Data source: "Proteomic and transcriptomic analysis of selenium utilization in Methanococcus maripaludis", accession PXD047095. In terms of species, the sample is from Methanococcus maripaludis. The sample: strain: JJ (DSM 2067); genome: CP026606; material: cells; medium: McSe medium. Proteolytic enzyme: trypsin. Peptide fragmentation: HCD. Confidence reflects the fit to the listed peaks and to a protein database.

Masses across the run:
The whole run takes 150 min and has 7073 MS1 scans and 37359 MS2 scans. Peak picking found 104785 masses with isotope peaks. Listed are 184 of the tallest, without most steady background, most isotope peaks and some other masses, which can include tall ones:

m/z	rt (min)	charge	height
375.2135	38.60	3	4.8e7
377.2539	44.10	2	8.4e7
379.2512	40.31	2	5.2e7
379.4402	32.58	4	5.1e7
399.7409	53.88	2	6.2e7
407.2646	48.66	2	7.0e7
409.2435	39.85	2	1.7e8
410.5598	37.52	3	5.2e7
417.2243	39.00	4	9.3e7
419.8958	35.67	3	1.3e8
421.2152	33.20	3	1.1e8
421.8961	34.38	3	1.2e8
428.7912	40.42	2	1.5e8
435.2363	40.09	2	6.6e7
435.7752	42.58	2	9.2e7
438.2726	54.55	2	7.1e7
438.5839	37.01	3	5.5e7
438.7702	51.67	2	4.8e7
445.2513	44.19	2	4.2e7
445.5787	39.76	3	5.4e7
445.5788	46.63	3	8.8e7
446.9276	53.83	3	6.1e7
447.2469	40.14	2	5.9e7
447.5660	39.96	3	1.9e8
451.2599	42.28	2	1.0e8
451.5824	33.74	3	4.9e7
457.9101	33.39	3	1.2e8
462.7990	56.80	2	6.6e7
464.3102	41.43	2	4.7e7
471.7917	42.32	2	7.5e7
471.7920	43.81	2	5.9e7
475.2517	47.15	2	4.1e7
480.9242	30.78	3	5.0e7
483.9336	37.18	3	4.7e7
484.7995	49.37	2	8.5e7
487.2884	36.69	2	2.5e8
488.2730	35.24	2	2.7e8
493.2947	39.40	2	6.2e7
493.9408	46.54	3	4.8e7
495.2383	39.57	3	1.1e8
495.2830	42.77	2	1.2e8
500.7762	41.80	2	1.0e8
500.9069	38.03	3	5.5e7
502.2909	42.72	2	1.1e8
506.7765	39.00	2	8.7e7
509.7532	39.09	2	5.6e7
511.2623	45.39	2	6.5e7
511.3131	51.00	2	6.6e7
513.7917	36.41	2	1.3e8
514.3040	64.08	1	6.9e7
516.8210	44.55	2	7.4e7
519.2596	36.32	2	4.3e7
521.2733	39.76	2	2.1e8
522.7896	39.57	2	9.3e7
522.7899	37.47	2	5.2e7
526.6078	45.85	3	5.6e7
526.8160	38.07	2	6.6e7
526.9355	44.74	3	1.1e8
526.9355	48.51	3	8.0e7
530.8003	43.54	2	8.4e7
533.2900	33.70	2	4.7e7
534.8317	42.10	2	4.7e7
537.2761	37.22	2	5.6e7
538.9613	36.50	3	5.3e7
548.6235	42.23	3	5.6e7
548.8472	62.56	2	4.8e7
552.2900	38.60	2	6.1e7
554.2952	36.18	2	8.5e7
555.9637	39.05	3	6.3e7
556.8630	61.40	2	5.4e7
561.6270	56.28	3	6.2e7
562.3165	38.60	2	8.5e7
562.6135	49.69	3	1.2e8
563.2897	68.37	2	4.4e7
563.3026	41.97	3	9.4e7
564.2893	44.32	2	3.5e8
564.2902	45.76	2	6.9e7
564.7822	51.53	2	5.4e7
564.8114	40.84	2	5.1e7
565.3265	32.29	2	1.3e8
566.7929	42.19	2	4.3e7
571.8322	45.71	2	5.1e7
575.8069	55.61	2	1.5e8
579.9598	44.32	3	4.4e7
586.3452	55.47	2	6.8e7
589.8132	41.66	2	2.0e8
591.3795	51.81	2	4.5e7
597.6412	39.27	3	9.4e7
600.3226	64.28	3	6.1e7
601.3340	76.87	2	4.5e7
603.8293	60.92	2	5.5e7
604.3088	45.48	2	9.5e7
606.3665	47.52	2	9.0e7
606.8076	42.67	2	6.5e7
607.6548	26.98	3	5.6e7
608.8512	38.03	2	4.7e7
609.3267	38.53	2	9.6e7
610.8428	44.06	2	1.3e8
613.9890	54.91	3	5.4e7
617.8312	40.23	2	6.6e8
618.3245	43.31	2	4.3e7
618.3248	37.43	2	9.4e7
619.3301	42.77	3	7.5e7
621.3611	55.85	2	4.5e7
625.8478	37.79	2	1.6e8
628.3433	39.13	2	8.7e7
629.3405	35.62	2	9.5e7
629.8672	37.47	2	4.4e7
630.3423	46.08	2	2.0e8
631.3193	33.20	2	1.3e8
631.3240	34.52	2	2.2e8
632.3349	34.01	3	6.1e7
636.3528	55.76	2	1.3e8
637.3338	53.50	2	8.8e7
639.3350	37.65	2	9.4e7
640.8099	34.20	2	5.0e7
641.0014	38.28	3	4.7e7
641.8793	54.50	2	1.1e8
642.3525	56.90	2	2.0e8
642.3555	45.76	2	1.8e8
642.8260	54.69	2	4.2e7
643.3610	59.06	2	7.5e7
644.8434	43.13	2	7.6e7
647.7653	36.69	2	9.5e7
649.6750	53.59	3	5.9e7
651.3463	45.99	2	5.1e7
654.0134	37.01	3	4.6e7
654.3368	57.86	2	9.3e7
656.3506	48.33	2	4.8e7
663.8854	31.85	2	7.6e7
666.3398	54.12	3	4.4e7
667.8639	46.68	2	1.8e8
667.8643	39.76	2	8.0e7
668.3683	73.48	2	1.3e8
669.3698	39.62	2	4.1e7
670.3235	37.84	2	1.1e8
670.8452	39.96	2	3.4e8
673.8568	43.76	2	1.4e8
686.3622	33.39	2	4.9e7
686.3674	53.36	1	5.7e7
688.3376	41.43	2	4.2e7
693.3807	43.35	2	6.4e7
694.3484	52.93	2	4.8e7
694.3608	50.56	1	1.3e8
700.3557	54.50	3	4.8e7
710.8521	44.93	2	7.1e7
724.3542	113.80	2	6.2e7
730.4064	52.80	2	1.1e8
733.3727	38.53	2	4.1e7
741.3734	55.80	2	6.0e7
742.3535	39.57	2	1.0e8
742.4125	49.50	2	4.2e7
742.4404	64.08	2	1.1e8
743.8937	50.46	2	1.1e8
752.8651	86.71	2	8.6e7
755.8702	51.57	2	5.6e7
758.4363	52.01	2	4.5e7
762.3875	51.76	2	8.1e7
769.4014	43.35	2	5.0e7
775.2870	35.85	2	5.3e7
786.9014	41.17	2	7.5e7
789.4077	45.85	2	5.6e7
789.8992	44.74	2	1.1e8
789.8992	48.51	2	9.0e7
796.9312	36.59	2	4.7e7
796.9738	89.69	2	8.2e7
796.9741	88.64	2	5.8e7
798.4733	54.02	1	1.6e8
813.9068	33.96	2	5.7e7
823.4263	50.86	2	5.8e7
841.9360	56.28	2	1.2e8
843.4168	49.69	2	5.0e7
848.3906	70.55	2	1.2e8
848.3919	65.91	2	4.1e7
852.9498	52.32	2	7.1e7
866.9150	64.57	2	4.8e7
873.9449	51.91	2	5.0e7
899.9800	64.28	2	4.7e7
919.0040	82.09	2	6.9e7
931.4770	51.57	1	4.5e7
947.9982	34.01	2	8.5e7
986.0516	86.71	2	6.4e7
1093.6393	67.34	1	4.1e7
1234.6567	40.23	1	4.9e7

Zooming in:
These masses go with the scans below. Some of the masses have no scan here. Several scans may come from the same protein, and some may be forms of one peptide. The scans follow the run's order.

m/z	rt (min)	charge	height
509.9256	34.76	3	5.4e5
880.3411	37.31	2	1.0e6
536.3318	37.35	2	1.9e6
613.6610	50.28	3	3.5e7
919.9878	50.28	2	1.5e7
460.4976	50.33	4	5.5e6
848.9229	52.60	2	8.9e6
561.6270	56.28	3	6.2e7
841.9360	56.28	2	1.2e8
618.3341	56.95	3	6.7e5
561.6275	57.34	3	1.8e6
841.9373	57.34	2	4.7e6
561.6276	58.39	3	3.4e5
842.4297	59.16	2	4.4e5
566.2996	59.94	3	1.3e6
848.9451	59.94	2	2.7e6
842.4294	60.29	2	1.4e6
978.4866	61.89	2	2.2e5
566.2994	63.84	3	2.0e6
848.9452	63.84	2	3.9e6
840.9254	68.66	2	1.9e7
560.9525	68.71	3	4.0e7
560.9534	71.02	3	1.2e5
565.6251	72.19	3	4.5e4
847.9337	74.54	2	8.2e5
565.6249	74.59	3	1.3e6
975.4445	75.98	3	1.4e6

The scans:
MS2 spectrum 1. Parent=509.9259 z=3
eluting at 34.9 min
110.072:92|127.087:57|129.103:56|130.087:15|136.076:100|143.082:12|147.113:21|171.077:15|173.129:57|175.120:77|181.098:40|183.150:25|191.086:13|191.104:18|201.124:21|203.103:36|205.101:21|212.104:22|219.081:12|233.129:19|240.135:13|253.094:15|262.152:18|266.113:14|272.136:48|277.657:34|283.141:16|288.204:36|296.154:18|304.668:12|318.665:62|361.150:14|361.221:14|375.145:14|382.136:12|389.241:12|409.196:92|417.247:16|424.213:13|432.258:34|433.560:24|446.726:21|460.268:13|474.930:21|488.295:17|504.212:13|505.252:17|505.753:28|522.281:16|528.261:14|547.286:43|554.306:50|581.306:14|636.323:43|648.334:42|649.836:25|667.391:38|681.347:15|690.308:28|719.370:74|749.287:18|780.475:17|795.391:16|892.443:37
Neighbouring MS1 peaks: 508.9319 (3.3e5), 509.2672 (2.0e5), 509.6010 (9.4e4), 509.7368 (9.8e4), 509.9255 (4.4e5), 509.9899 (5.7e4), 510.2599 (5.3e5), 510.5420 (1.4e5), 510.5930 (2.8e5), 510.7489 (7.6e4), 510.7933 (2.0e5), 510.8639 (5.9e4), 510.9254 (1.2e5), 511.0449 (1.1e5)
Explained peaks: 136.076 [immonium Y]; 110.072 [immonium H]; 409.196 [b3+]; 318.665 [b5++]; 129.103 [y1-H2O+]; 272.136 [b2+]; 636.323 [b5+]; 892.443 [y7+]; 205.101 [b3++]; 147.113 [y1+]; 446.726 [y7++]; 505.252 [b4-NH3+]; 795.391 [y6+]; 522.281 [b4+]; 130.087 [y1-NH3+]; 681.347 [y5+]; 504.212 [PNYE internal]; 424.213 [b7++]; 389.241 [y3+]
ID: RN[+0.9840]HLNPNYELEK - probable, 90%

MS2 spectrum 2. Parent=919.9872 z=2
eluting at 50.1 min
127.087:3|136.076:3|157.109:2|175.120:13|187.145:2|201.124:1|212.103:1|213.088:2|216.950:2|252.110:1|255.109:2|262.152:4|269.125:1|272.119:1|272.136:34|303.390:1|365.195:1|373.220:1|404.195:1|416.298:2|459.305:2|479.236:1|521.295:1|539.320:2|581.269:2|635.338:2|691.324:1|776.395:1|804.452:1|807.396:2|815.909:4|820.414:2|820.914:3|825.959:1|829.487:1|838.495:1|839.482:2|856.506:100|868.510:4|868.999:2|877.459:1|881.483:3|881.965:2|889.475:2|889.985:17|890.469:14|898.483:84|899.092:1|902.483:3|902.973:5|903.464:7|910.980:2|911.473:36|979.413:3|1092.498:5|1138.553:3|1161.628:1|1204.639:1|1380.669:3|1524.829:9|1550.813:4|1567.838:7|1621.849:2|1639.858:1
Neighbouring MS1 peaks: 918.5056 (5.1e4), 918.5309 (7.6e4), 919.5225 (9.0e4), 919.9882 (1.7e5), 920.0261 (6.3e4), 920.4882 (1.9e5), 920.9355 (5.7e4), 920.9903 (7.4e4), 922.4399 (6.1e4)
Explained peaks: 911.473 [p-NH3++]; 175.120 [y1+]; 1550.813 [y12-H2O+]; 136.076 [immonium Y]; 1138.553 [b9+]; 1380.669 [b11+]; 910.980 [p-H2O++]; 635.338 [b5+]; 157.109 [y1-H2O+]; 459.305 [y3+]; 1204.639 [y9+]; 521.295 [b4+]; 776.395 [b12++]
ID: RNHLNPNYELEK[+43.0058]LR - uncertain, 40%

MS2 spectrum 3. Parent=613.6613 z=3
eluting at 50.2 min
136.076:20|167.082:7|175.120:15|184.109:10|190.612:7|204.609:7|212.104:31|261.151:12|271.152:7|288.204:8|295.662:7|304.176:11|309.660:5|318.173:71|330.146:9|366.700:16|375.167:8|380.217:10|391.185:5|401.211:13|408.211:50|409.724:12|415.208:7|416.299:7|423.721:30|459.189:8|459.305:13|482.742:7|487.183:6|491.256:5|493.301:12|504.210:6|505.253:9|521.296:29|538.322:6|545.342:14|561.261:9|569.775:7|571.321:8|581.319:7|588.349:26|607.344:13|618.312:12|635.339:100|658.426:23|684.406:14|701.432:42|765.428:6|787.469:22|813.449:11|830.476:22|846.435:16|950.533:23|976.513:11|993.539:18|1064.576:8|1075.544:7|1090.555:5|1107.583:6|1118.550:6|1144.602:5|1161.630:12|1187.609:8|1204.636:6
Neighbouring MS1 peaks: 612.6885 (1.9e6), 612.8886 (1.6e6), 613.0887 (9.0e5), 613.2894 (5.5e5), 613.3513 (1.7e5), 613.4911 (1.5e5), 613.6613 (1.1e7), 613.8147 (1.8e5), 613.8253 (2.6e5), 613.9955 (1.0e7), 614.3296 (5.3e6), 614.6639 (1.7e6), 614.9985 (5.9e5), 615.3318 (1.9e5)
Explained peaks: 635.339 [b5+]; 318.173 [b5++]; 408.211 [b3+]; 701.432 [y5+]; 212.104 [NP internal]; 423.721 [b7++]; 521.296 [b4+]; 588.349 [y4+]; 830.476 [y6+]; 136.076 [immonium Y]; 993.539 [y7+]; 846.435 [b7+]; 366.700 [b6++]; 175.120 [y1+]; 684.406 [y5-NH3+]; 459.305 [y3+]; 607.344 [a5+]; 618.312 [b5-NH3+]; 261.151 [b4++]; 493.301 [a4+]; 813.449 [y6-NH3+]; 976.513 [y7-NH3+]; 380.217 [a3+]; 184.109 [NP-CO internal]; 561.261 [b9-NH3++]; 505.253 [b8++]; 571.321 [y4-NH3+]; 1187.609 [y9-NH3+]; 375.167 [PNY internal]; 288.204 [y2+]; 415.208 [b7-NH3++]; 569.775 [b9++]; 271.152 [b2+]; 204.609 [b3++]; 1107.583 [y8+]; 1204.636 [y9+]; 504.210 [PNYE internal]; 1090.555 [y8-NH3+]; 309.660 [b5-NH3++]; 391.185 [b3-NH3+]
ID: RNHLNPNYELEK[+43.0058]LR - probable, 85%

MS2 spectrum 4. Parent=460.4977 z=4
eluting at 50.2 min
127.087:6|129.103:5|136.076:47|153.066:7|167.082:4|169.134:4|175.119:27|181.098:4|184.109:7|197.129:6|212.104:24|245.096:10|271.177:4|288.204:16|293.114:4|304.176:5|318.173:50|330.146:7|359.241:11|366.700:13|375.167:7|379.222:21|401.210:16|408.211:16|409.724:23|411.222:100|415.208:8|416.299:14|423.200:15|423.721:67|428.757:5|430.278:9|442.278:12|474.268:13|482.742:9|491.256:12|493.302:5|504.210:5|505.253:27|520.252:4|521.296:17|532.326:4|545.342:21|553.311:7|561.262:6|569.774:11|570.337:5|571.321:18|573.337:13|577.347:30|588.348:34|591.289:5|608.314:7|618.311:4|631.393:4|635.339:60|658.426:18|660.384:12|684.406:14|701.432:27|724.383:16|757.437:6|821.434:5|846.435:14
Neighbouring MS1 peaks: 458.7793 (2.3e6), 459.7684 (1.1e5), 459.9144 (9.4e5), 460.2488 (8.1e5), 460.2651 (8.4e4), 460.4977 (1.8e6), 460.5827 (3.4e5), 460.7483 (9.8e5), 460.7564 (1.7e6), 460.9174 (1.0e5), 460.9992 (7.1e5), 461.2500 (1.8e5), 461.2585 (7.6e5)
Same neutral mass as scan 3, in a different charge state and at about the same time. Recurring here: scan 3's b7+, b7++, b8++, b9++, y1+, y2+, y4+ and y5+.
Explained peaks: 423.721 [b7++]; 635.339 [b5+]; 318.173 [b5++]; 136.076 [immonium Y]; 588.348 [y4+]; 505.253 [b8++]; 175.119 [y1+]; 701.432 [y5+]; 212.104 [NP internal]; 571.321 [y4-NH3+]; 521.296 [b4+]; 408.211 [b3+]; 288.204 [y2+]; 846.435 [b7+]; 684.406 [y5-NH3+]; 366.700 [b6++]; 442.278 [y3-NH3+]; 569.774 [b9++]; 415.208 [b7-NH3++]; 375.167 [PNY internal]; 184.109 [NP-CO internal]; 561.262 [b9-NH3++]; 504.210 [PNYE internal]; 570.337 [y4-H2O+]; 493.302 [a4+]; 271.177 [y2-NH3+]; 618.311 [b5-NH3+]; 293.114 [YE internal]
ID: RNHLNPNYELEK[+43.0058]LR - probable, 85%

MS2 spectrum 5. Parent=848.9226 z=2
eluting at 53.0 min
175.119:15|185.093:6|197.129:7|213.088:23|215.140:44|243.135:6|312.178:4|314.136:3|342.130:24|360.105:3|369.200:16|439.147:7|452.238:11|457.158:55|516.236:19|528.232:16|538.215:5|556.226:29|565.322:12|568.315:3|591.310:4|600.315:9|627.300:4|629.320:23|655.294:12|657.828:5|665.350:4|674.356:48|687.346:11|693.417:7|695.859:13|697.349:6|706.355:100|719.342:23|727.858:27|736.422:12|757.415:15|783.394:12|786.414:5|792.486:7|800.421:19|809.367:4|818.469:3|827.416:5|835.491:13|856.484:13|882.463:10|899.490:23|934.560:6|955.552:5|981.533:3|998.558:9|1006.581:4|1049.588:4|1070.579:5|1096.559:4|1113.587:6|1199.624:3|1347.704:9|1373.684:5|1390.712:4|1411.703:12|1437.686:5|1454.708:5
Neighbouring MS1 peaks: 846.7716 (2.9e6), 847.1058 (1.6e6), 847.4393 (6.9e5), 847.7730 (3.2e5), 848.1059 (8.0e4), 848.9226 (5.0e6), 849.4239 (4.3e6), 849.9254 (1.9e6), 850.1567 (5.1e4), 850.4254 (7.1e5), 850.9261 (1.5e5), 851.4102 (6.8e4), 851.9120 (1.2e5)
Explained peaks: no assignments
ID: no confident match

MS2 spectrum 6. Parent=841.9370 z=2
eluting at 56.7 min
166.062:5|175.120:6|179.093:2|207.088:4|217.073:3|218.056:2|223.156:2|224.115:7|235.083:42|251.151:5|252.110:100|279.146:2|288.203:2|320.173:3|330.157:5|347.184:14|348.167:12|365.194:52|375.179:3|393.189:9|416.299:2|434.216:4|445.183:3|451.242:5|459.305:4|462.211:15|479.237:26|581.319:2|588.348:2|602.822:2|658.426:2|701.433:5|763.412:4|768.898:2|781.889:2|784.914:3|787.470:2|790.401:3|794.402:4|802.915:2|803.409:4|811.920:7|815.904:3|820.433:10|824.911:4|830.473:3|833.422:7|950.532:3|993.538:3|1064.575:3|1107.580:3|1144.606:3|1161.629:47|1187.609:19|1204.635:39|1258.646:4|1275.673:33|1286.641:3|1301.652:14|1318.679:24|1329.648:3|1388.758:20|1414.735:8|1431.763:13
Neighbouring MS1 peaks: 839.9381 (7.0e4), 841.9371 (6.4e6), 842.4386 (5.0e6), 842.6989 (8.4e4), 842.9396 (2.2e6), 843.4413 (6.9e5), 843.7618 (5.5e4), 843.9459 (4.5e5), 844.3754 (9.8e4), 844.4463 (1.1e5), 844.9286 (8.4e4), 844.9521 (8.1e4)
Relative to scan 4, the neutral mass is about 156.10 Da lighter. Recurring here: that scan's y1+, y2+, y4+ and y5+. Shifted by that mass: scan 4's b3+ to 252.110 (b2+ here), b4+ to 365.194 (b3+ here), b5+ to 479.237 (b4+ here).
Explained peaks: 252.110 [b2+]; 365.194 [b3+]; 235.083 [b2-NH3+]; 1204.635 [y9+]; 479.237 [b4+]; 1318.679 [y10+]; 1187.609 [y9-NH3+]; 462.211 [b4-NH3+]; 1301.652 [y10-NH3+]; 347.184 [b3-H2O+]; 1431.763 [y11+]; 348.167 [b3-NH3+]; 1414.735 [y11-NH3+]; 833.422 [p-NH3++]; 224.115 [a2+]; 175.120 [y1+]; 451.242 [a4+]; 251.151 [HL internal]; 701.433 [y5+]; 459.305 [y3+]; 830.473 [y6+]; 784.914 [y12++]; 993.538 [y7+]; 1107.580 [y8+]; 223.156 [HL-CO internal]; 602.822 [y9++]; 288.203 [y2+]; 588.348 [y4+]
ID: NHLNPNYELEK[+43.0058]LR - probable, 85%

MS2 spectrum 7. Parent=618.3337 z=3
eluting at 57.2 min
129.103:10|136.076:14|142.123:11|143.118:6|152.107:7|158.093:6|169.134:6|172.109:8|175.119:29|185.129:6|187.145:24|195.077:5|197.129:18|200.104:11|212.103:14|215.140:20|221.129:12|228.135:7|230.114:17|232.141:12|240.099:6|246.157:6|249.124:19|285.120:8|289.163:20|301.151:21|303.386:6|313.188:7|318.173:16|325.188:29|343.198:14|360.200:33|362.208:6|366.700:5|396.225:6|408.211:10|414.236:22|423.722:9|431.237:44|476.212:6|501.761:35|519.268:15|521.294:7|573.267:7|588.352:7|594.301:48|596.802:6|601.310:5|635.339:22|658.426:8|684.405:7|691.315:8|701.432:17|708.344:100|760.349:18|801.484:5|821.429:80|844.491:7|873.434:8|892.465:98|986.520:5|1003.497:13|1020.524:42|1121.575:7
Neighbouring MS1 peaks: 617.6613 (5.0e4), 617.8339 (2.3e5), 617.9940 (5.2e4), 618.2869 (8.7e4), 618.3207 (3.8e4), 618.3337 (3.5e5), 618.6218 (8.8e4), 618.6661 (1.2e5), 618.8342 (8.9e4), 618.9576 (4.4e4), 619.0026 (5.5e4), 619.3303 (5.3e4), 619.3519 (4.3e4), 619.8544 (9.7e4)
Relative to scan 3, the neutral mass is about 14.02 Da heavier. Shared peaks include scan 3's b3+, b4+, b5+, b5++, b6++, b7++ and y1+. Shifted by that mass: that scan's y6+ to 844.491.
Explained peaks: 175.119 [y1+]; 635.339 [b5+]; 414.236 [y6-NH3++]; 318.173 [b5++]; 136.076 [immonium Y]; 408.211 [b3+]; 423.722 [b7++]; 658.426 [y5+]; 844.491 [y6+]; 521.294 [b4+]; 158.093 [y1-NH3+]; 366.700 [b6++]; 601.310 [y9-NH3++]
ID: RNHLNPNYE[+57.0215]LEKLR - probable, 85%

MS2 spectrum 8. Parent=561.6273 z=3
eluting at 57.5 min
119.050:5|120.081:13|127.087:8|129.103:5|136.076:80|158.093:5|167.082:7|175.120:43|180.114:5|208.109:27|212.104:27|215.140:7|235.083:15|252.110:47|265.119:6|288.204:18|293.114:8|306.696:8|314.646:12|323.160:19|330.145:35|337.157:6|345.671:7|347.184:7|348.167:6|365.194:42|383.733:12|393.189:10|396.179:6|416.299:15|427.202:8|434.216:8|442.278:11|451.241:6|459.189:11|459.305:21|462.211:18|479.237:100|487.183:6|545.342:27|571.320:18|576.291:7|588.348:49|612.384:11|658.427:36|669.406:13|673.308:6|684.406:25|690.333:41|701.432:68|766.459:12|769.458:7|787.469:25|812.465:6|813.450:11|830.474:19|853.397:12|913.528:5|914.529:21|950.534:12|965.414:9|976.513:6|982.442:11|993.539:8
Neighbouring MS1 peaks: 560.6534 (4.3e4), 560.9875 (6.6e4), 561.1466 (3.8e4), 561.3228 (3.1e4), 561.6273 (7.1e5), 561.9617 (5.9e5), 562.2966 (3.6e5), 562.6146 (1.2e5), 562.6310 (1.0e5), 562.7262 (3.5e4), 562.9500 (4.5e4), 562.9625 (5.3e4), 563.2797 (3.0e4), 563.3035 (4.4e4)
Same neutral mass as scan 6, at another charge. Recurring here: that scan's b4+, y1+, y2+, y3+, y4+, y5+, y6+ and y7+.
Explained peaks: 479.237 [b4+]; 136.076 [immonium Y]; 701.432 [y5+]; 588.348 [y4+]; 252.110 [b2+]; 175.120 [y1+]; 365.194 [b3+]; 690.333 [b6+]; 212.104 [NP internal]; 684.406 [y5-NH3+]; 459.305 [y3+]; 830.474 [y6+]; 288.204 [y2+]; 571.320 [y4-NH3+]; 462.211 [b4-NH3+]; 235.083 [b2-NH3+]; 853.397 [b7+]; 442.278 [y3-NH3+]; 813.450 [y6-NH3+]; 982.442 [b8+]; 965.414 [b8-NH3+]; 993.539 [y7+]; 427.202 [b7++]; 293.114 [YE internal]; 576.291 [b5+]; 345.671 [b6++]; 347.184 [b3-H2O+]; 812.465 [y6-H2O+]; 451.241 [a4+]; 673.308 [b6-NH3+]; 976.513 [y7-NH3+]; 265.119 [YE-CO internal]; 348.167 [b3-NH3+]; 337.157 [b6-NH3++]; 158.093 [y1-NH3+]
ID: NHLNPNYELEK[+43.0058]LR - probable, 90%

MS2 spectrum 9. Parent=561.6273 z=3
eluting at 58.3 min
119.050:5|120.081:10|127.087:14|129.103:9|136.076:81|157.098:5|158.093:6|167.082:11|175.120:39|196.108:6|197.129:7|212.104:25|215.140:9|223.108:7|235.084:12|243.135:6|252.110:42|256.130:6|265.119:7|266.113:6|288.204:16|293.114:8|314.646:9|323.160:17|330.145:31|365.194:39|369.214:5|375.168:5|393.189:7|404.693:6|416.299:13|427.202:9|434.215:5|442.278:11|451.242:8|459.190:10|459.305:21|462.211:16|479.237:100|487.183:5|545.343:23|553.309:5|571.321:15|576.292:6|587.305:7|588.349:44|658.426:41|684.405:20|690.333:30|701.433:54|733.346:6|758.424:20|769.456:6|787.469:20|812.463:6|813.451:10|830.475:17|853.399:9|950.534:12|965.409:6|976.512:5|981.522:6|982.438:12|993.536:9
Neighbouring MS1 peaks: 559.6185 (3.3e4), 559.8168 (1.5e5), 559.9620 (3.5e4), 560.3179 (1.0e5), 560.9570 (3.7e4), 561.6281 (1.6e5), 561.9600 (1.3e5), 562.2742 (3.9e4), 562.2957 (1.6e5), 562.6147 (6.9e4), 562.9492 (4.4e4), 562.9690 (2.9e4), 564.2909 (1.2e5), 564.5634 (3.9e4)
The same precursor as scan 8. Recurring here: that scan's b8+, y1+, y2+, y3+, y4+, y5+, y6+ and y7+.
Explained peaks: 479.237 [b4+]; 136.076 [immonium Y]; 701.433 [y5+]; 588.349 [y4+]; 252.110 [b2+]; 175.120 [y1+]; 365.194 [b3+]; 690.333 [b6+]; 212.104 [NP internal]; 459.305 [y3+]; 684.405 [y5-NH3+]; 830.475 [y6+]; 462.211 [b4-NH3+]; 288.204 [y2+]; 571.321 [y4-NH3+]; 982.438 [b8+]; 235.084 [b2-NH3+]; 442.278 [y3-NH3+]; 813.451 [y6-NH3+]; 427.202 [b7++]; 215.140 [EL-CO internal]; 853.399 [b7+]; 993.536 [y7+]; 293.114 [YE internal]; 451.242 [a4+]; 265.119 [YE-CO internal]; 158.093 [y1-NH3+]; 576.292 [b5+]; 965.409 [b8-NH3+]; 812.463 [y6-H2O+]; 243.135 [EL internal]; 375.168 [PNY internal]; 976.512 [y7-NH3+]
ID: NHLNPNYELEK[+43.0058]LR - probable, 90%

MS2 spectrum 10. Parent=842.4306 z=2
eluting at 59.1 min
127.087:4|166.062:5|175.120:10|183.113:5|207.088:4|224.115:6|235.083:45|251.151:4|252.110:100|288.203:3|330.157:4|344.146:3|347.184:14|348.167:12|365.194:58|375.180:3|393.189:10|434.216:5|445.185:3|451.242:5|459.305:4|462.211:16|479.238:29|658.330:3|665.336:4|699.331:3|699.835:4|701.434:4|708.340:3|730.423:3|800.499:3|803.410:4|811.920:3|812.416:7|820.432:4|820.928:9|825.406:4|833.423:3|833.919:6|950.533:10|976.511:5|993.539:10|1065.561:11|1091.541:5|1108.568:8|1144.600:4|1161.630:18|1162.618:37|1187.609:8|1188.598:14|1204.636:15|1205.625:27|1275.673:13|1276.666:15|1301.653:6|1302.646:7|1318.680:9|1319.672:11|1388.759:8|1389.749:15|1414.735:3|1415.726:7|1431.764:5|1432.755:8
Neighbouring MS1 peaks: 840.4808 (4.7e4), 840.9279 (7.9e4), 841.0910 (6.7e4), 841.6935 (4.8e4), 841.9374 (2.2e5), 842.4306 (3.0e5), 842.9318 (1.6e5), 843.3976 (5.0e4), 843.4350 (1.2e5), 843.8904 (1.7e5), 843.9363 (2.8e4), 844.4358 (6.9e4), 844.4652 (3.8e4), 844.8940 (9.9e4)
Explained peaks: 252.110 [b2+]; 365.194 [b3+]; 235.083 [b2-NH3+]; 479.238 [b4+]; 1205.625 [y9+]; 462.211 [b4-NH3+]; 347.184 [b3-H2O+]; 1188.598 [y9-NH3+]; 348.167 [b3-NH3+]; 1319.672 [y10+]; 175.120 [y1+]; 1187.609 [y9-H2O+]; 1432.755 [y11+]; 1108.568 [y8+]; 1302.646 [y10-NH3+]; 1415.726 [y11-NH3+]; 224.115 [a2+]; 833.919 [p-NH3++]; 1301.653 [y10-H2O+]; 451.242 [a4+]; 1091.541 [y8-NH3+]; 976.511 [y7-H2O+]; 251.151 [HL internal]; 1414.735 [y11-H2O+]; 288.203 [y2+]; 833.423 [p-H2O++]
ID: NHLNPNYE[+43.9898]LEKLR - outside chance, 35% / NHLNPNYELE[+43.9898]KLR - outside chance, 35%

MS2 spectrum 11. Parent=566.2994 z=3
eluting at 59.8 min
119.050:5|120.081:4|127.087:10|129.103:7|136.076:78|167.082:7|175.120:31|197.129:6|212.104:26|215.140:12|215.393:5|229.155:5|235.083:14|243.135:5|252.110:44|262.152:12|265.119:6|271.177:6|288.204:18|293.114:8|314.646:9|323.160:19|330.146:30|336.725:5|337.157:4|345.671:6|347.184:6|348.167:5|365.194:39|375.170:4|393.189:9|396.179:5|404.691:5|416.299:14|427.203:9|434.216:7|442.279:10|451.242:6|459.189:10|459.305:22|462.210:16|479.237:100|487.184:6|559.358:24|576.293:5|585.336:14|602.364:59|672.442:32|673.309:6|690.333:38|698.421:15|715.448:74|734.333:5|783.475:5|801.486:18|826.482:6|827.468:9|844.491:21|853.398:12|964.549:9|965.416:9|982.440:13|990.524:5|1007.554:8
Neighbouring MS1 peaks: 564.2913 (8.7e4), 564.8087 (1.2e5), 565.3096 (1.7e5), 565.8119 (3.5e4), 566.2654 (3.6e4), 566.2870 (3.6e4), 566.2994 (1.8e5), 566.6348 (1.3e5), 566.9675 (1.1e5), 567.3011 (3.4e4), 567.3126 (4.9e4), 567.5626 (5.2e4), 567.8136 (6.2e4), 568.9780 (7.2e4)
Relative to scan 8, this peptide measures about 14.02 Da heavier. Shared peaks include that scan's b5+, b6+, b6++, b7+, b7++, b8+, y1+ and y2+. Moved by the same mass: scan 8's y4+ to 602.364, y5+ to 715.448, y6+ to 844.491, y7+ to 1007.554.
Explained peaks: 479.237 [b4+]; 136.076 [immonium Y]; 715.448 [y5+]; 602.364 [y4+]; 252.110 [b2+]; 365.194 [b3+]; 690.333 [b6+]; 175.120 [y1+]; 212.104 [NP internal]; 844.491 [y6+]; 288.204 [y2+]; 462.210 [b4-NH3+]; 698.421 [y5-NH3+]; 585.336 [y4-NH3+]; 416.299 [y3+]; 235.083 [b2-NH3+]; 982.440 [b8+]; 853.398 [b7+]; 215.140 [EL-CO internal]; 827.468 [y6-NH3+]; 965.416 [b8-NH3+]; 427.203 [b7++]; 293.114 [YE internal]; 1007.554 [y7+]; 345.671 [b6++]; 271.177 [y2-NH3+]; 347.184 [b3-H2O+]; 451.242 [a4+]; 265.119 [YE-CO internal]; 673.309 [b6-NH3+]; 826.482 [y6-H2O+]; 348.167 [b3-NH3+]; 576.293 [b5+]; 990.524 [y7-NH3+]; 243.135 [EL internal]; 337.157 [b6-NH3++]; 375.170 [PNY internal]
ID: NHLNPNYELE[+57.0215]KLR - favoured, 75%

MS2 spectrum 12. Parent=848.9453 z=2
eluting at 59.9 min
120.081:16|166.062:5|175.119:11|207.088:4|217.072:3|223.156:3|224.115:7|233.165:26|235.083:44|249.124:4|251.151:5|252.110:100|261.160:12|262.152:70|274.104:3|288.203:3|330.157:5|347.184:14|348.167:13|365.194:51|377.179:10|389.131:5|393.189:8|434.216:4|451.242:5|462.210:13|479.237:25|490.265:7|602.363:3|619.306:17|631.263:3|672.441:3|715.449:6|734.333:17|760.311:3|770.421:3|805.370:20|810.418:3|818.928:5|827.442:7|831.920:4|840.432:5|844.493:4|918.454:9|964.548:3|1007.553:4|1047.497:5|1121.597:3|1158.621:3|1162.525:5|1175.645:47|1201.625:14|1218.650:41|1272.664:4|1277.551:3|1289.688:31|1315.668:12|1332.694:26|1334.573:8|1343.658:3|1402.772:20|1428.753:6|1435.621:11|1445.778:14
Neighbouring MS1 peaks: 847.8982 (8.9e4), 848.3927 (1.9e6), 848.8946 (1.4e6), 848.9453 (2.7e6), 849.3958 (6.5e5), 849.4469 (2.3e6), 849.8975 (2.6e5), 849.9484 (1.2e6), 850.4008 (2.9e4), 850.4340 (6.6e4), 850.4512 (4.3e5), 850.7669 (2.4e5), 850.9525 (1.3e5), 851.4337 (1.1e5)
Explained peaks: 252.110 [b2+]; 365.194 [b3+]; 235.083 [b2-NH3+]; 1218.650 [y9+]; 1332.694 [y10+]; 479.237 [b4+]; 347.184 [b3-H2O+]; 1445.778 [y11+]; 1201.625 [y9-NH3+]; 462.210 [b4-NH3+]; 348.167 [b3-NH3+]; 1315.668 [y10-NH3+]; 175.119 [y1+]; 224.115 [a2+]; 1428.753 [y11-NH3+]; 715.449 [y5+]; 251.151 [HL internal]; 451.242 [a4+]; 840.432 [p-NH3++]; 1007.553 [y7+]; 844.493 [y6+]; 1121.597 [y8+]; 288.203 [y2+]; 223.156 [HL-CO internal]; 602.363 [y4+]
ID: NHLNPNYELE[+57.0215]KLR - uncertain, 40% / NHLNPNYELEK[+57.0215]LR - outside chance, 35%

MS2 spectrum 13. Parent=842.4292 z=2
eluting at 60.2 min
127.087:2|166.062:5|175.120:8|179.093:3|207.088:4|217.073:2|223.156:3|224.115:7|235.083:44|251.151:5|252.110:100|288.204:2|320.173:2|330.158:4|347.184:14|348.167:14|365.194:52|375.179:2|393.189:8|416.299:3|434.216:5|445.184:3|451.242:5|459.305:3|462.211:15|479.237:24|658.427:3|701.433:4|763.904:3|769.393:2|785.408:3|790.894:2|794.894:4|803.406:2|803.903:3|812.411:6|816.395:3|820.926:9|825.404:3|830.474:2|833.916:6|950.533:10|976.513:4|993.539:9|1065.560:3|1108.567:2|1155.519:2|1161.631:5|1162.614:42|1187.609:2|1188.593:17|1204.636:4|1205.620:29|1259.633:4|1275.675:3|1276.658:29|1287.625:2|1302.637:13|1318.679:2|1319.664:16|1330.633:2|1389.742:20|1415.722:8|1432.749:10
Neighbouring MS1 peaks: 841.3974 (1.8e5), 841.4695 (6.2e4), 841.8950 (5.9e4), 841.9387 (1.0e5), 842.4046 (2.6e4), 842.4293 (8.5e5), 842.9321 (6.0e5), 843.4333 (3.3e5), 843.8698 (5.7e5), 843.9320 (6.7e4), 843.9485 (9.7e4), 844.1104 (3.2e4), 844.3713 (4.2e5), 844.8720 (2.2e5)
Against scan 8, the neutral mass is about 0.98 Da heavier. Recurring here: that scan's b2+, b3+, b4+, y1+ and y2+.
Explained peaks: 252.110 [b2+]; 365.194 [b3+]; 235.083 [b2-NH3+]; 1205.620 [y9+]; 479.237 [b4+]; 1188.593 [y9-NH3+]; 1319.664 [y10+]; 462.211 [b4-NH3+]; 347.184 [b3-H2O+]; 348.167 [b3-NH3+]; 1302.637 [y10-NH3+]; 1432.749 [y11+]; 1415.722 [y11-NH3+]; 175.120 [y1+]; 224.115 [a2+]; 833.916 [p-NH3++]; 251.151 [HL internal]; 451.242 [a4+]; 976.513 [y7-H2O+]; 785.408 [y12++]; 658.427 [y5+]; 416.299 [y3+]; 223.156 [HL-CO internal]; 1187.609 [y9-H2O+]; 1108.567 [y8+]; 288.204 [y2+]
ID: NHLNPNYE[+43.9898]LEKLR - uncertain, 60%

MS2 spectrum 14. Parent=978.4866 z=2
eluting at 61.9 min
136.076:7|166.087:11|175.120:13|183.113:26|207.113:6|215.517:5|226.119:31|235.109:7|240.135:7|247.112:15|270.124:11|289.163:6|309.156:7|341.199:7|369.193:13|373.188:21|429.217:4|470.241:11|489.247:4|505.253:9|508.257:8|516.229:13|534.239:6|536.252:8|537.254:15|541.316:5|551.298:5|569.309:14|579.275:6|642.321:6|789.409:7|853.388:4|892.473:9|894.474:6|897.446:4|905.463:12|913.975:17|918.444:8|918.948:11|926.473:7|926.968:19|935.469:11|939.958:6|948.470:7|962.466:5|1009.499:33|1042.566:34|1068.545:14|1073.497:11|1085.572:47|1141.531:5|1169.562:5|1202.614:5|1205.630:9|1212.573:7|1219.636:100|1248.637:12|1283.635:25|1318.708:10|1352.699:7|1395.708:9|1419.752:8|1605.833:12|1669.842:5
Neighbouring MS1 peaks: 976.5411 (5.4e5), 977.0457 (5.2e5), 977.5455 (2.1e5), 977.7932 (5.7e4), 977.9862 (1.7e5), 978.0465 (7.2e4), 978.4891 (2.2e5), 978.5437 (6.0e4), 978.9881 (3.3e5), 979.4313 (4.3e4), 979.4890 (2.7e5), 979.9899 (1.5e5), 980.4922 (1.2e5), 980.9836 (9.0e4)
Explained peaks: 1085.572 [y10+]; 1068.545 [y10-NH3+]; 175.120 [y1+]; 1248.637 [y11+]; 1395.708 [y12+]; 136.076 [immonium Y]; 235.109 [b2+]; 207.113 [a2+]; 289.163 [y2+]; 489.247 [y4+]; 853.388 [b7-H2O+]
ID: AYTPQFYPGATK[+43.0058]VAENR - outside chance, 35%

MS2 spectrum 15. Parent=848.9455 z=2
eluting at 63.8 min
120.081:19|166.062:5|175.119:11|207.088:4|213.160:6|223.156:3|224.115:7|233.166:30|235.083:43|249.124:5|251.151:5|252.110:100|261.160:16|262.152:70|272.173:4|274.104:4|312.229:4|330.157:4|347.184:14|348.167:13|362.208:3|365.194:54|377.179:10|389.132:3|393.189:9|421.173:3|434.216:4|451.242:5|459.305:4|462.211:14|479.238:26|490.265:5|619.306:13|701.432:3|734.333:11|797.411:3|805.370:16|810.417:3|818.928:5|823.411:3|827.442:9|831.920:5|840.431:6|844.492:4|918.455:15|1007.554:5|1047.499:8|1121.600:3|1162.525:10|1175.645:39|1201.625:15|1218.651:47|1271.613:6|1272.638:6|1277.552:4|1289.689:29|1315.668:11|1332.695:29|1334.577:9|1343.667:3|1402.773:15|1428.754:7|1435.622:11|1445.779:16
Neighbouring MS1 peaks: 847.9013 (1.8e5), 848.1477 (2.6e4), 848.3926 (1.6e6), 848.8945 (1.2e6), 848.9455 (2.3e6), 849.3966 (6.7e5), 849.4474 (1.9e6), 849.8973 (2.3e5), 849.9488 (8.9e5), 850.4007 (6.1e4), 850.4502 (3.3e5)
Explained peaks: 252.110 [b2+]; 365.194 [b3+]; 1218.651 [y9+]; 235.083 [b2-NH3+]; 1332.695 [y10+]; 479.238 [b4+]; 1445.779 [y11+]; 1201.625 [y9-NH3+]; 462.211 [b4-NH3+]; 347.184 [b3-H2O+]; 348.167 [b3-NH3+]; 1315.668 [y10-NH3+]; 175.119 [y1+]; 1428.754 [y11-NH3+]; 224.115 [a2+]; 840.431 [p-NH3++]; 451.242 [a4+]; 251.151 [HL internal]; 1007.554 [y7+]; 844.492 [y6+]; 223.156 [HL-CO internal]; 1121.600 [y8+]
ID: NHLNPNYE[+57.0215]LEKLR - outside chance, 25% / NHLNPNYELE[+57.0215]KLR - outside chance, 25% / NHLNPNYELEK[+57.0215]LR - outside chance, 20%

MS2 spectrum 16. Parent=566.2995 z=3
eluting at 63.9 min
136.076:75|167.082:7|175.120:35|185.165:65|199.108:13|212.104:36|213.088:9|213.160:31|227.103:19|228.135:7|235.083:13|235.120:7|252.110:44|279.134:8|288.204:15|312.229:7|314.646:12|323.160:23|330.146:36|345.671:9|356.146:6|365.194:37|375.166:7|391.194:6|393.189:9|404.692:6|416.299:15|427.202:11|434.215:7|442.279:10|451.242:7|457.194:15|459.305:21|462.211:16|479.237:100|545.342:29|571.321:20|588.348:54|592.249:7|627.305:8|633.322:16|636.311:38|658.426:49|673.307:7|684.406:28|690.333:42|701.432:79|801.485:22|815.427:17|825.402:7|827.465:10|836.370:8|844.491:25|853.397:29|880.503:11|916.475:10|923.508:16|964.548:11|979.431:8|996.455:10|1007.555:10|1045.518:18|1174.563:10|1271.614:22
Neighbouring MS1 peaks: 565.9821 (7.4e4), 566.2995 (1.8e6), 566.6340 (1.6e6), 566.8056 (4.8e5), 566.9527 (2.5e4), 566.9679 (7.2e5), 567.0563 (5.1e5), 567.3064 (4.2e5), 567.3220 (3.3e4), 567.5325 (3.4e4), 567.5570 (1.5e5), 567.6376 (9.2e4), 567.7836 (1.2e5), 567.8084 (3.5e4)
Relative to scan 8, this peptide measures about 14.02 Da heavier. Recurring here: scan 8's b3+, b4+, b6+, b6++, b7+, b7++, y1+ and y2+. Moved by the same mass: that scan's y6+ to 844.491, y7+ to 1007.555.
Explained peaks: 479.237 [b4+]; 136.076 [immonium Y]; 658.426 [y5+]; 252.110 [b2+]; 690.333 [b6+]; 365.194 [b3+]; 212.104 [NP internal]; 175.120 [y1+]; 853.397 [b7+]; 545.342 [y4+]; 844.491 [y6+]; 462.211 [b4-NH3+]; 416.299 [y3+]; 288.204 [y2+]; 235.083 [b2-NH3+]; 427.202 [b7++]; 827.465 [y6-NH3+]; 1007.555 [y7+]; 345.671 [b6++]; 836.370 [b7-NH3+]; 673.307 [b6-NH3+]; 451.242 [a4+]; 375.166 [PNY internal]; 825.402 [a7+]; 228.135 [LN internal]
ID: NHLNPNYE[+57.0215]LEKLR - probable, 90%

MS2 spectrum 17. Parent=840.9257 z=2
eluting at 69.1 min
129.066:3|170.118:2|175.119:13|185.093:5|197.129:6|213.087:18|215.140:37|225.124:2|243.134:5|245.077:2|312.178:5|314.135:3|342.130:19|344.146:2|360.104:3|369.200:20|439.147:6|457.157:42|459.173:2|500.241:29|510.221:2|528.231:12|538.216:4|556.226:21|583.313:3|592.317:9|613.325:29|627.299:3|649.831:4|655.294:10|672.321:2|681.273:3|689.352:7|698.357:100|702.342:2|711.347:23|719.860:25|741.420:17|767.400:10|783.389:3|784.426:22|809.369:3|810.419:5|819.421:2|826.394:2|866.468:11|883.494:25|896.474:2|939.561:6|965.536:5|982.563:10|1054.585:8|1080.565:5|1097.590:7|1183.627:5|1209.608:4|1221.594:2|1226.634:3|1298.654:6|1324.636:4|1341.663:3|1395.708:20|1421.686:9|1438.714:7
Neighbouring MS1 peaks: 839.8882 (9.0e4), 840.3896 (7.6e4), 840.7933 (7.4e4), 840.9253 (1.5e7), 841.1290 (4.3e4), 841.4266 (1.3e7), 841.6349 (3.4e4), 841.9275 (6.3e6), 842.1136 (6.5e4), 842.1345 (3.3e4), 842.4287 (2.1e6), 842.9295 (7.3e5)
Explained peaks: 457.157 [PDED internal]; 215.140 [a2+]; 500.241 [y4+]; 613.325 [y5+]; 719.860 [y12++]; 883.494 [y7+]; 711.347 [y12-NH3++]; 784.426 [y6+]; 556.226 [PDEDV internal]; 369.200 [y3+]; 342.130 [PDE internal]; 213.087 [PD internal]; 175.119 [y1+]; 866.468 [y7-NH3+]; 655.294 [PDEDVV internal]; 982.563 [y8+]; 767.400 [y6-NH3+]; 1421.686 [y12-NH3+]; 1438.714 [y12+]; 1097.590 [y9+]; 312.178 [y2+]; 185.093 [PD-CO internal]; 1080.565 [y9-NH3+]; 965.536 [y8-NH3+]; 243.134 [b2+]; 1324.636 [y11-NH3+]; 1209.608 [y10-NH3+]; 1226.634 [y10+]; 1341.663 [y11+]; 360.104 [DED internal]; 681.273 [b6-H2O+]; 245.077 [DE internal]; 225.124 [b2-H2O+]; 459.173 [DEDV internal]; 344.146 [EDV internal]
ID: EIPDEDVVK[+43.0058]IMGHR - probable, 90%

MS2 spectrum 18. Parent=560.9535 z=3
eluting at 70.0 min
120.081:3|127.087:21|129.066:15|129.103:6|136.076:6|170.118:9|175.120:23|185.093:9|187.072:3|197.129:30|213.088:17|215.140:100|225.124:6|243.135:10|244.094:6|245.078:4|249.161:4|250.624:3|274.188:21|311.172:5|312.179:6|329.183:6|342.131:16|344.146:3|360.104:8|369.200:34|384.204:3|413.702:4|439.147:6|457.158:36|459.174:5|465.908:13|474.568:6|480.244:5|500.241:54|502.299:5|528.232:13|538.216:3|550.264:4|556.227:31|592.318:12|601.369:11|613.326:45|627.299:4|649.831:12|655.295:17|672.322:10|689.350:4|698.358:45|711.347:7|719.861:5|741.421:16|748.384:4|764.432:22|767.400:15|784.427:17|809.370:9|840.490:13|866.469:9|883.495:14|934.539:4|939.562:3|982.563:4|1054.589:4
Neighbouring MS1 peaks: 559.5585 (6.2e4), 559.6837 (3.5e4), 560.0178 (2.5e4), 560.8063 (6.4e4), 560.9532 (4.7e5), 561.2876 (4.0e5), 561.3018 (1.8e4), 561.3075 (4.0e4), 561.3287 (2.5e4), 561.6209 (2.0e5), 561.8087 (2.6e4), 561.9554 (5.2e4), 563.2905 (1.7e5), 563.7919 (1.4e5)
Explained peaks: no assignments
ID: unidentified

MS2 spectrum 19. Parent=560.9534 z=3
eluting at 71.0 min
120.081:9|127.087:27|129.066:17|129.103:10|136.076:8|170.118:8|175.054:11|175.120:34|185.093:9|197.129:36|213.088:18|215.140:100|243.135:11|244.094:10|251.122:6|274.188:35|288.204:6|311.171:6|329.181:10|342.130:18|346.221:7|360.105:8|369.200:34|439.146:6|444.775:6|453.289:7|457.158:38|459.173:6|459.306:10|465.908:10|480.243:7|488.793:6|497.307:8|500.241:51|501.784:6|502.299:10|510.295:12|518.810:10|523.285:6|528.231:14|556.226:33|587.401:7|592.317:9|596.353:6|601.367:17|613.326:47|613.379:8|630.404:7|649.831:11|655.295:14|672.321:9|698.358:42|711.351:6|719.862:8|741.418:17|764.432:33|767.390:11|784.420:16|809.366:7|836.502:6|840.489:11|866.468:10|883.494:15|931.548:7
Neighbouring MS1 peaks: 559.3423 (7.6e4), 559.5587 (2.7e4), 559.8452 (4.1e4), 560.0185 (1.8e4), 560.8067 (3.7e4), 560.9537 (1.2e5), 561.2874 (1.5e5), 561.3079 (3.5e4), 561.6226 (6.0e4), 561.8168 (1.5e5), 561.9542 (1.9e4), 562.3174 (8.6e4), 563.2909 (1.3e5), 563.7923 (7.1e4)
Explained peaks: no assignments
ID: no peptide assigned

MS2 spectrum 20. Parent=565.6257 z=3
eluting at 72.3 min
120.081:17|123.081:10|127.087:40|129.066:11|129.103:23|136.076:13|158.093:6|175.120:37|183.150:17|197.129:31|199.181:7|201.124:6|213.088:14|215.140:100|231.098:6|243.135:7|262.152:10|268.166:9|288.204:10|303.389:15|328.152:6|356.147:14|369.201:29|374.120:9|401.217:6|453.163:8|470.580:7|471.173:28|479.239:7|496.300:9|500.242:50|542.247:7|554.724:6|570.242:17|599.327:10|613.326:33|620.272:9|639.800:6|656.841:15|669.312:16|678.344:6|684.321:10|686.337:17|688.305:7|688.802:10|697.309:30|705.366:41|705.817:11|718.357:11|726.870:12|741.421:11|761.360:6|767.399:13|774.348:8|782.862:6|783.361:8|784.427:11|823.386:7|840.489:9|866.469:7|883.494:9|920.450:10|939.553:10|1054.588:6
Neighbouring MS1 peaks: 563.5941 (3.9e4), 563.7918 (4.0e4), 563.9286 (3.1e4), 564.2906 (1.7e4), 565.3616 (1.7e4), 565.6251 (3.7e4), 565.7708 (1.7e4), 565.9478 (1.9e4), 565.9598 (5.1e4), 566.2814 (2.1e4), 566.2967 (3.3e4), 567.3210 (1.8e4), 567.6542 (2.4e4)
Explained peaks: 215.140 [a2+]; 500.242 [y4+]; 175.120 [y1+]; 613.326 [y5+]; 369.201 [y3+]; 726.870 [y12++]; 741.421 [y6+]; 718.357 [y12-NH3++]; 939.553 [y8+]; 840.489 [y7+]; 243.135 [b2+]; 678.344 [y11++]; 1054.588 [y9+]; 158.093 [y1-NH3+]
ID: EIPDE[+57.0215]DVVKIMGHR - uncertain, 50% / EIPD[+57.0215]EDVVKIMGHR - outside chance, 20%

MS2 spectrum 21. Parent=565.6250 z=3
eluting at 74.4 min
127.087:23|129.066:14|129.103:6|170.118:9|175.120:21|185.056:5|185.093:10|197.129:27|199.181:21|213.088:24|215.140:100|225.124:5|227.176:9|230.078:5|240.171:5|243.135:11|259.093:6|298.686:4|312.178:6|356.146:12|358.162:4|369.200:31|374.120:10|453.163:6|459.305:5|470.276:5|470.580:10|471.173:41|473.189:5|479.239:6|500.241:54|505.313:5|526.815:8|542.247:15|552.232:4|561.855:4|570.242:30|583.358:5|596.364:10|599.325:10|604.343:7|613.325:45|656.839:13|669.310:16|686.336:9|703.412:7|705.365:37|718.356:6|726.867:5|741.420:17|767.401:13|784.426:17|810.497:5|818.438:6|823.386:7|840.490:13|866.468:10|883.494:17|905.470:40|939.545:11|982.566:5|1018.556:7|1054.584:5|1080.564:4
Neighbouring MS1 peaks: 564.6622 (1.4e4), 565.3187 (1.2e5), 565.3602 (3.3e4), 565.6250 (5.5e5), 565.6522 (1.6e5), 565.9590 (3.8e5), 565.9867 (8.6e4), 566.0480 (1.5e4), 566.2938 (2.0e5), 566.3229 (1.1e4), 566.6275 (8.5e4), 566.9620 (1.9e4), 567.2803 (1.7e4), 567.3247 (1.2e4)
Explained peaks: 215.140 [a2+]; 500.241 [y4+]; 613.325 [y5+]; 369.200 [y3+]; 175.120 [y1+]; 741.420 [y6+]; 840.490 [y7+]; 243.135 [b2+]; 718.356 [y12-NH3++]; 312.178 [y2+]; 726.867 [y12++]; 1054.584 [y9+]; 225.124 [b2-H2O+]
ID: EIPDE[+57.0215]DVVKIMGHR - uncertain, 50% / EIPD[+57.0215]EDVVKIMGHR - outside chance, 20%

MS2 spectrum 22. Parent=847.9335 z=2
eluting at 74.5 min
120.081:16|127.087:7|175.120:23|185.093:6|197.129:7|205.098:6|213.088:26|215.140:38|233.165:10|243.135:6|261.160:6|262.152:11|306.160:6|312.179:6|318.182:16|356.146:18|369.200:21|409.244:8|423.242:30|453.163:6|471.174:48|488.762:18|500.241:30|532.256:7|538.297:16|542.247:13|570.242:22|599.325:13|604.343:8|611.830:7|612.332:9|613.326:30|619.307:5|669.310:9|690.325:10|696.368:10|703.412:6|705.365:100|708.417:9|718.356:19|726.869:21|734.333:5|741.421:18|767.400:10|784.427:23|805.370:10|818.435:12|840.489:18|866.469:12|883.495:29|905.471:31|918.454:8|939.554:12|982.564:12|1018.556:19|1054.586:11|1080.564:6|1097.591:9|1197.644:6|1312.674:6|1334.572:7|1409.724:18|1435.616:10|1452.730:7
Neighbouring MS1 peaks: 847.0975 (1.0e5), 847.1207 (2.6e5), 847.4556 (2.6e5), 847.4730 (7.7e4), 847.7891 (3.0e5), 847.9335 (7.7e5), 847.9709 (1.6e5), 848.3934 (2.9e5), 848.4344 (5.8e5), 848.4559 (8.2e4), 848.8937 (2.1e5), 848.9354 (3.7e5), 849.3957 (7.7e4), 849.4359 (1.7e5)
Compared with scan 17, this peptide measures about 14.02 Da heavier. Recurring here: that scan's b2+, y1+, y2+, y3+, y4+ and y5+. Shifted by that mass, divided by the ion's charge: scan 17's y12+ to 1452.730, y12++ to 726.869.
Explained peaks: 215.140 [a2+]; 613.326 [y5+]; 500.241 [y4+]; 175.120 [y1+]; 726.869 [y12++]; 369.200 [y3+]; 718.356 [y12-NH3++]; 840.489 [y7+]; 741.421 [y6+]; 939.554 [y8+]; 1054.586 [y9+]; 1452.730 [y12+]; 243.135 [b2+]; 312.179 [y2+]
ID: EIPDE[+57.0215]DVVKIMGHR - uncertain, 50% / EIPD[+57.0215]EDVVKIMGHR - outside chance, 20%

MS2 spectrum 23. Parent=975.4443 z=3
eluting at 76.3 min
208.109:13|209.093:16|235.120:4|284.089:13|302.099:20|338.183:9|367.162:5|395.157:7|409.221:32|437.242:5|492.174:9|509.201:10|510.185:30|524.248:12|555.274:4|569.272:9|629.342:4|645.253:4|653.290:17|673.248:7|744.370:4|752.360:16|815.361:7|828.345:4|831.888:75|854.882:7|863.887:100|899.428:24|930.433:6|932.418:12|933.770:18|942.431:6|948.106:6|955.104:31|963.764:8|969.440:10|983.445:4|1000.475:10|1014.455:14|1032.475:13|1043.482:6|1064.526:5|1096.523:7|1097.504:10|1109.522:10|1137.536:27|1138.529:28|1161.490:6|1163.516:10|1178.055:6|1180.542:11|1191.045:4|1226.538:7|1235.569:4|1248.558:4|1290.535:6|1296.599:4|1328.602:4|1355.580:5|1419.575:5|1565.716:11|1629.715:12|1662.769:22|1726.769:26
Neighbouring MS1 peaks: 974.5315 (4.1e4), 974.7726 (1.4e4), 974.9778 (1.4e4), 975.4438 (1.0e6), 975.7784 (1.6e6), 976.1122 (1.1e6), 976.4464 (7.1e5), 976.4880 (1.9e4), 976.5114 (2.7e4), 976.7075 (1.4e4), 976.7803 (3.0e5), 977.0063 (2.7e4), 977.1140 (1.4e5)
Explained peaks: no assignments
ID: unknown

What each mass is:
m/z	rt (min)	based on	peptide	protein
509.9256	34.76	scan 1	RN[+0.9840]HLNPNYELEK	mcrG
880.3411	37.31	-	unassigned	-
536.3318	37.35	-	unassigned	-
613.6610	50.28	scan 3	RNHLNPNYELEK[+43.0058]LR	mcrG
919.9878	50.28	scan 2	RNHLNPNYELEK[+43.0058]LR (only a guess)	mcrG, if the peptide is right
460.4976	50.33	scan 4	RNHLNPNYELEK[+43.0058]LR	mcrG
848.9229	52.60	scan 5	unassigned	-
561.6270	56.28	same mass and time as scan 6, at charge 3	NHLNPNYELEK[+43.0058]LR	mcrG
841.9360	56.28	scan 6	NHLNPNYELEK[+43.0058]LR	mcrG
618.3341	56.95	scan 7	RNHLNPNYE[+57.0215]LEKLR	mcrG
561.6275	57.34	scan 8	NHLNPNYELEK[+43.0058]LR	mcrG
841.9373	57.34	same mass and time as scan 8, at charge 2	NHLNPNYELEK[+43.0058]LR	mcrG
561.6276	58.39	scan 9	NHLNPNYELEK[+43.0058]LR	mcrG
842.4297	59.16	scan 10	NHLNPNYE[+43.9898]LEKLR (only a guess)	mcrG, if the peptide is right
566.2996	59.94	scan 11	NHLNPNYELE[+57.0215]KLR (uncertain)	mcrG, if the peptide is right
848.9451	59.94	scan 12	NHLNPNYELE[+57.0215]KLR (only a guess)	mcrG, if the peptide is right
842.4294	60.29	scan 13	NHLNPNYE[+43.9898]LEKLR (uncertain)	mcrG, if the peptide is right
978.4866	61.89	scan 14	AYTPQFYPGATK[+43.0058]VAENR (only a guess)	mcrG, if the peptide is right
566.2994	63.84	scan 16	NHLNPNYE[+57.0215]LEKLR	mcrG
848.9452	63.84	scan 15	NHLNPNYE[+57.0215]LEKLR (only a guess)	mcrG, if the peptide is right
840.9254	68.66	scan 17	EIPDEDVVK[+43.0058]IMGHR	mcrG
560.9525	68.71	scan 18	unassigned	-
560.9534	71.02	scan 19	unassigned	-
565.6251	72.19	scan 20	EIPDE[+57.0215]DVVKIMGHR (only a guess)	mcrG, if the peptide is right
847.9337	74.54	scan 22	EIPDE[+57.0215]DVVKIMGHR (uncertain)	mcrG, if the peptide is right
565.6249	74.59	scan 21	EIPDE[+57.0215]DVVKIMGHR (only a guess)	mcrG, if the peptide is right
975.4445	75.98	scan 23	unassigned	-

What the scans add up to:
- Scans 1, 3, 4, 6, 7, 8, 9, 16 and 17: 4 peptides of Methyl-coenzyme M reductase subunit gamma (mcrG, A0A2L1CBG2). These scans cover residues 19-46 of its 260 residues. Scans 2, 10, 11, 12, 13, 14, 15, 20, 21 and 22 may belong here too.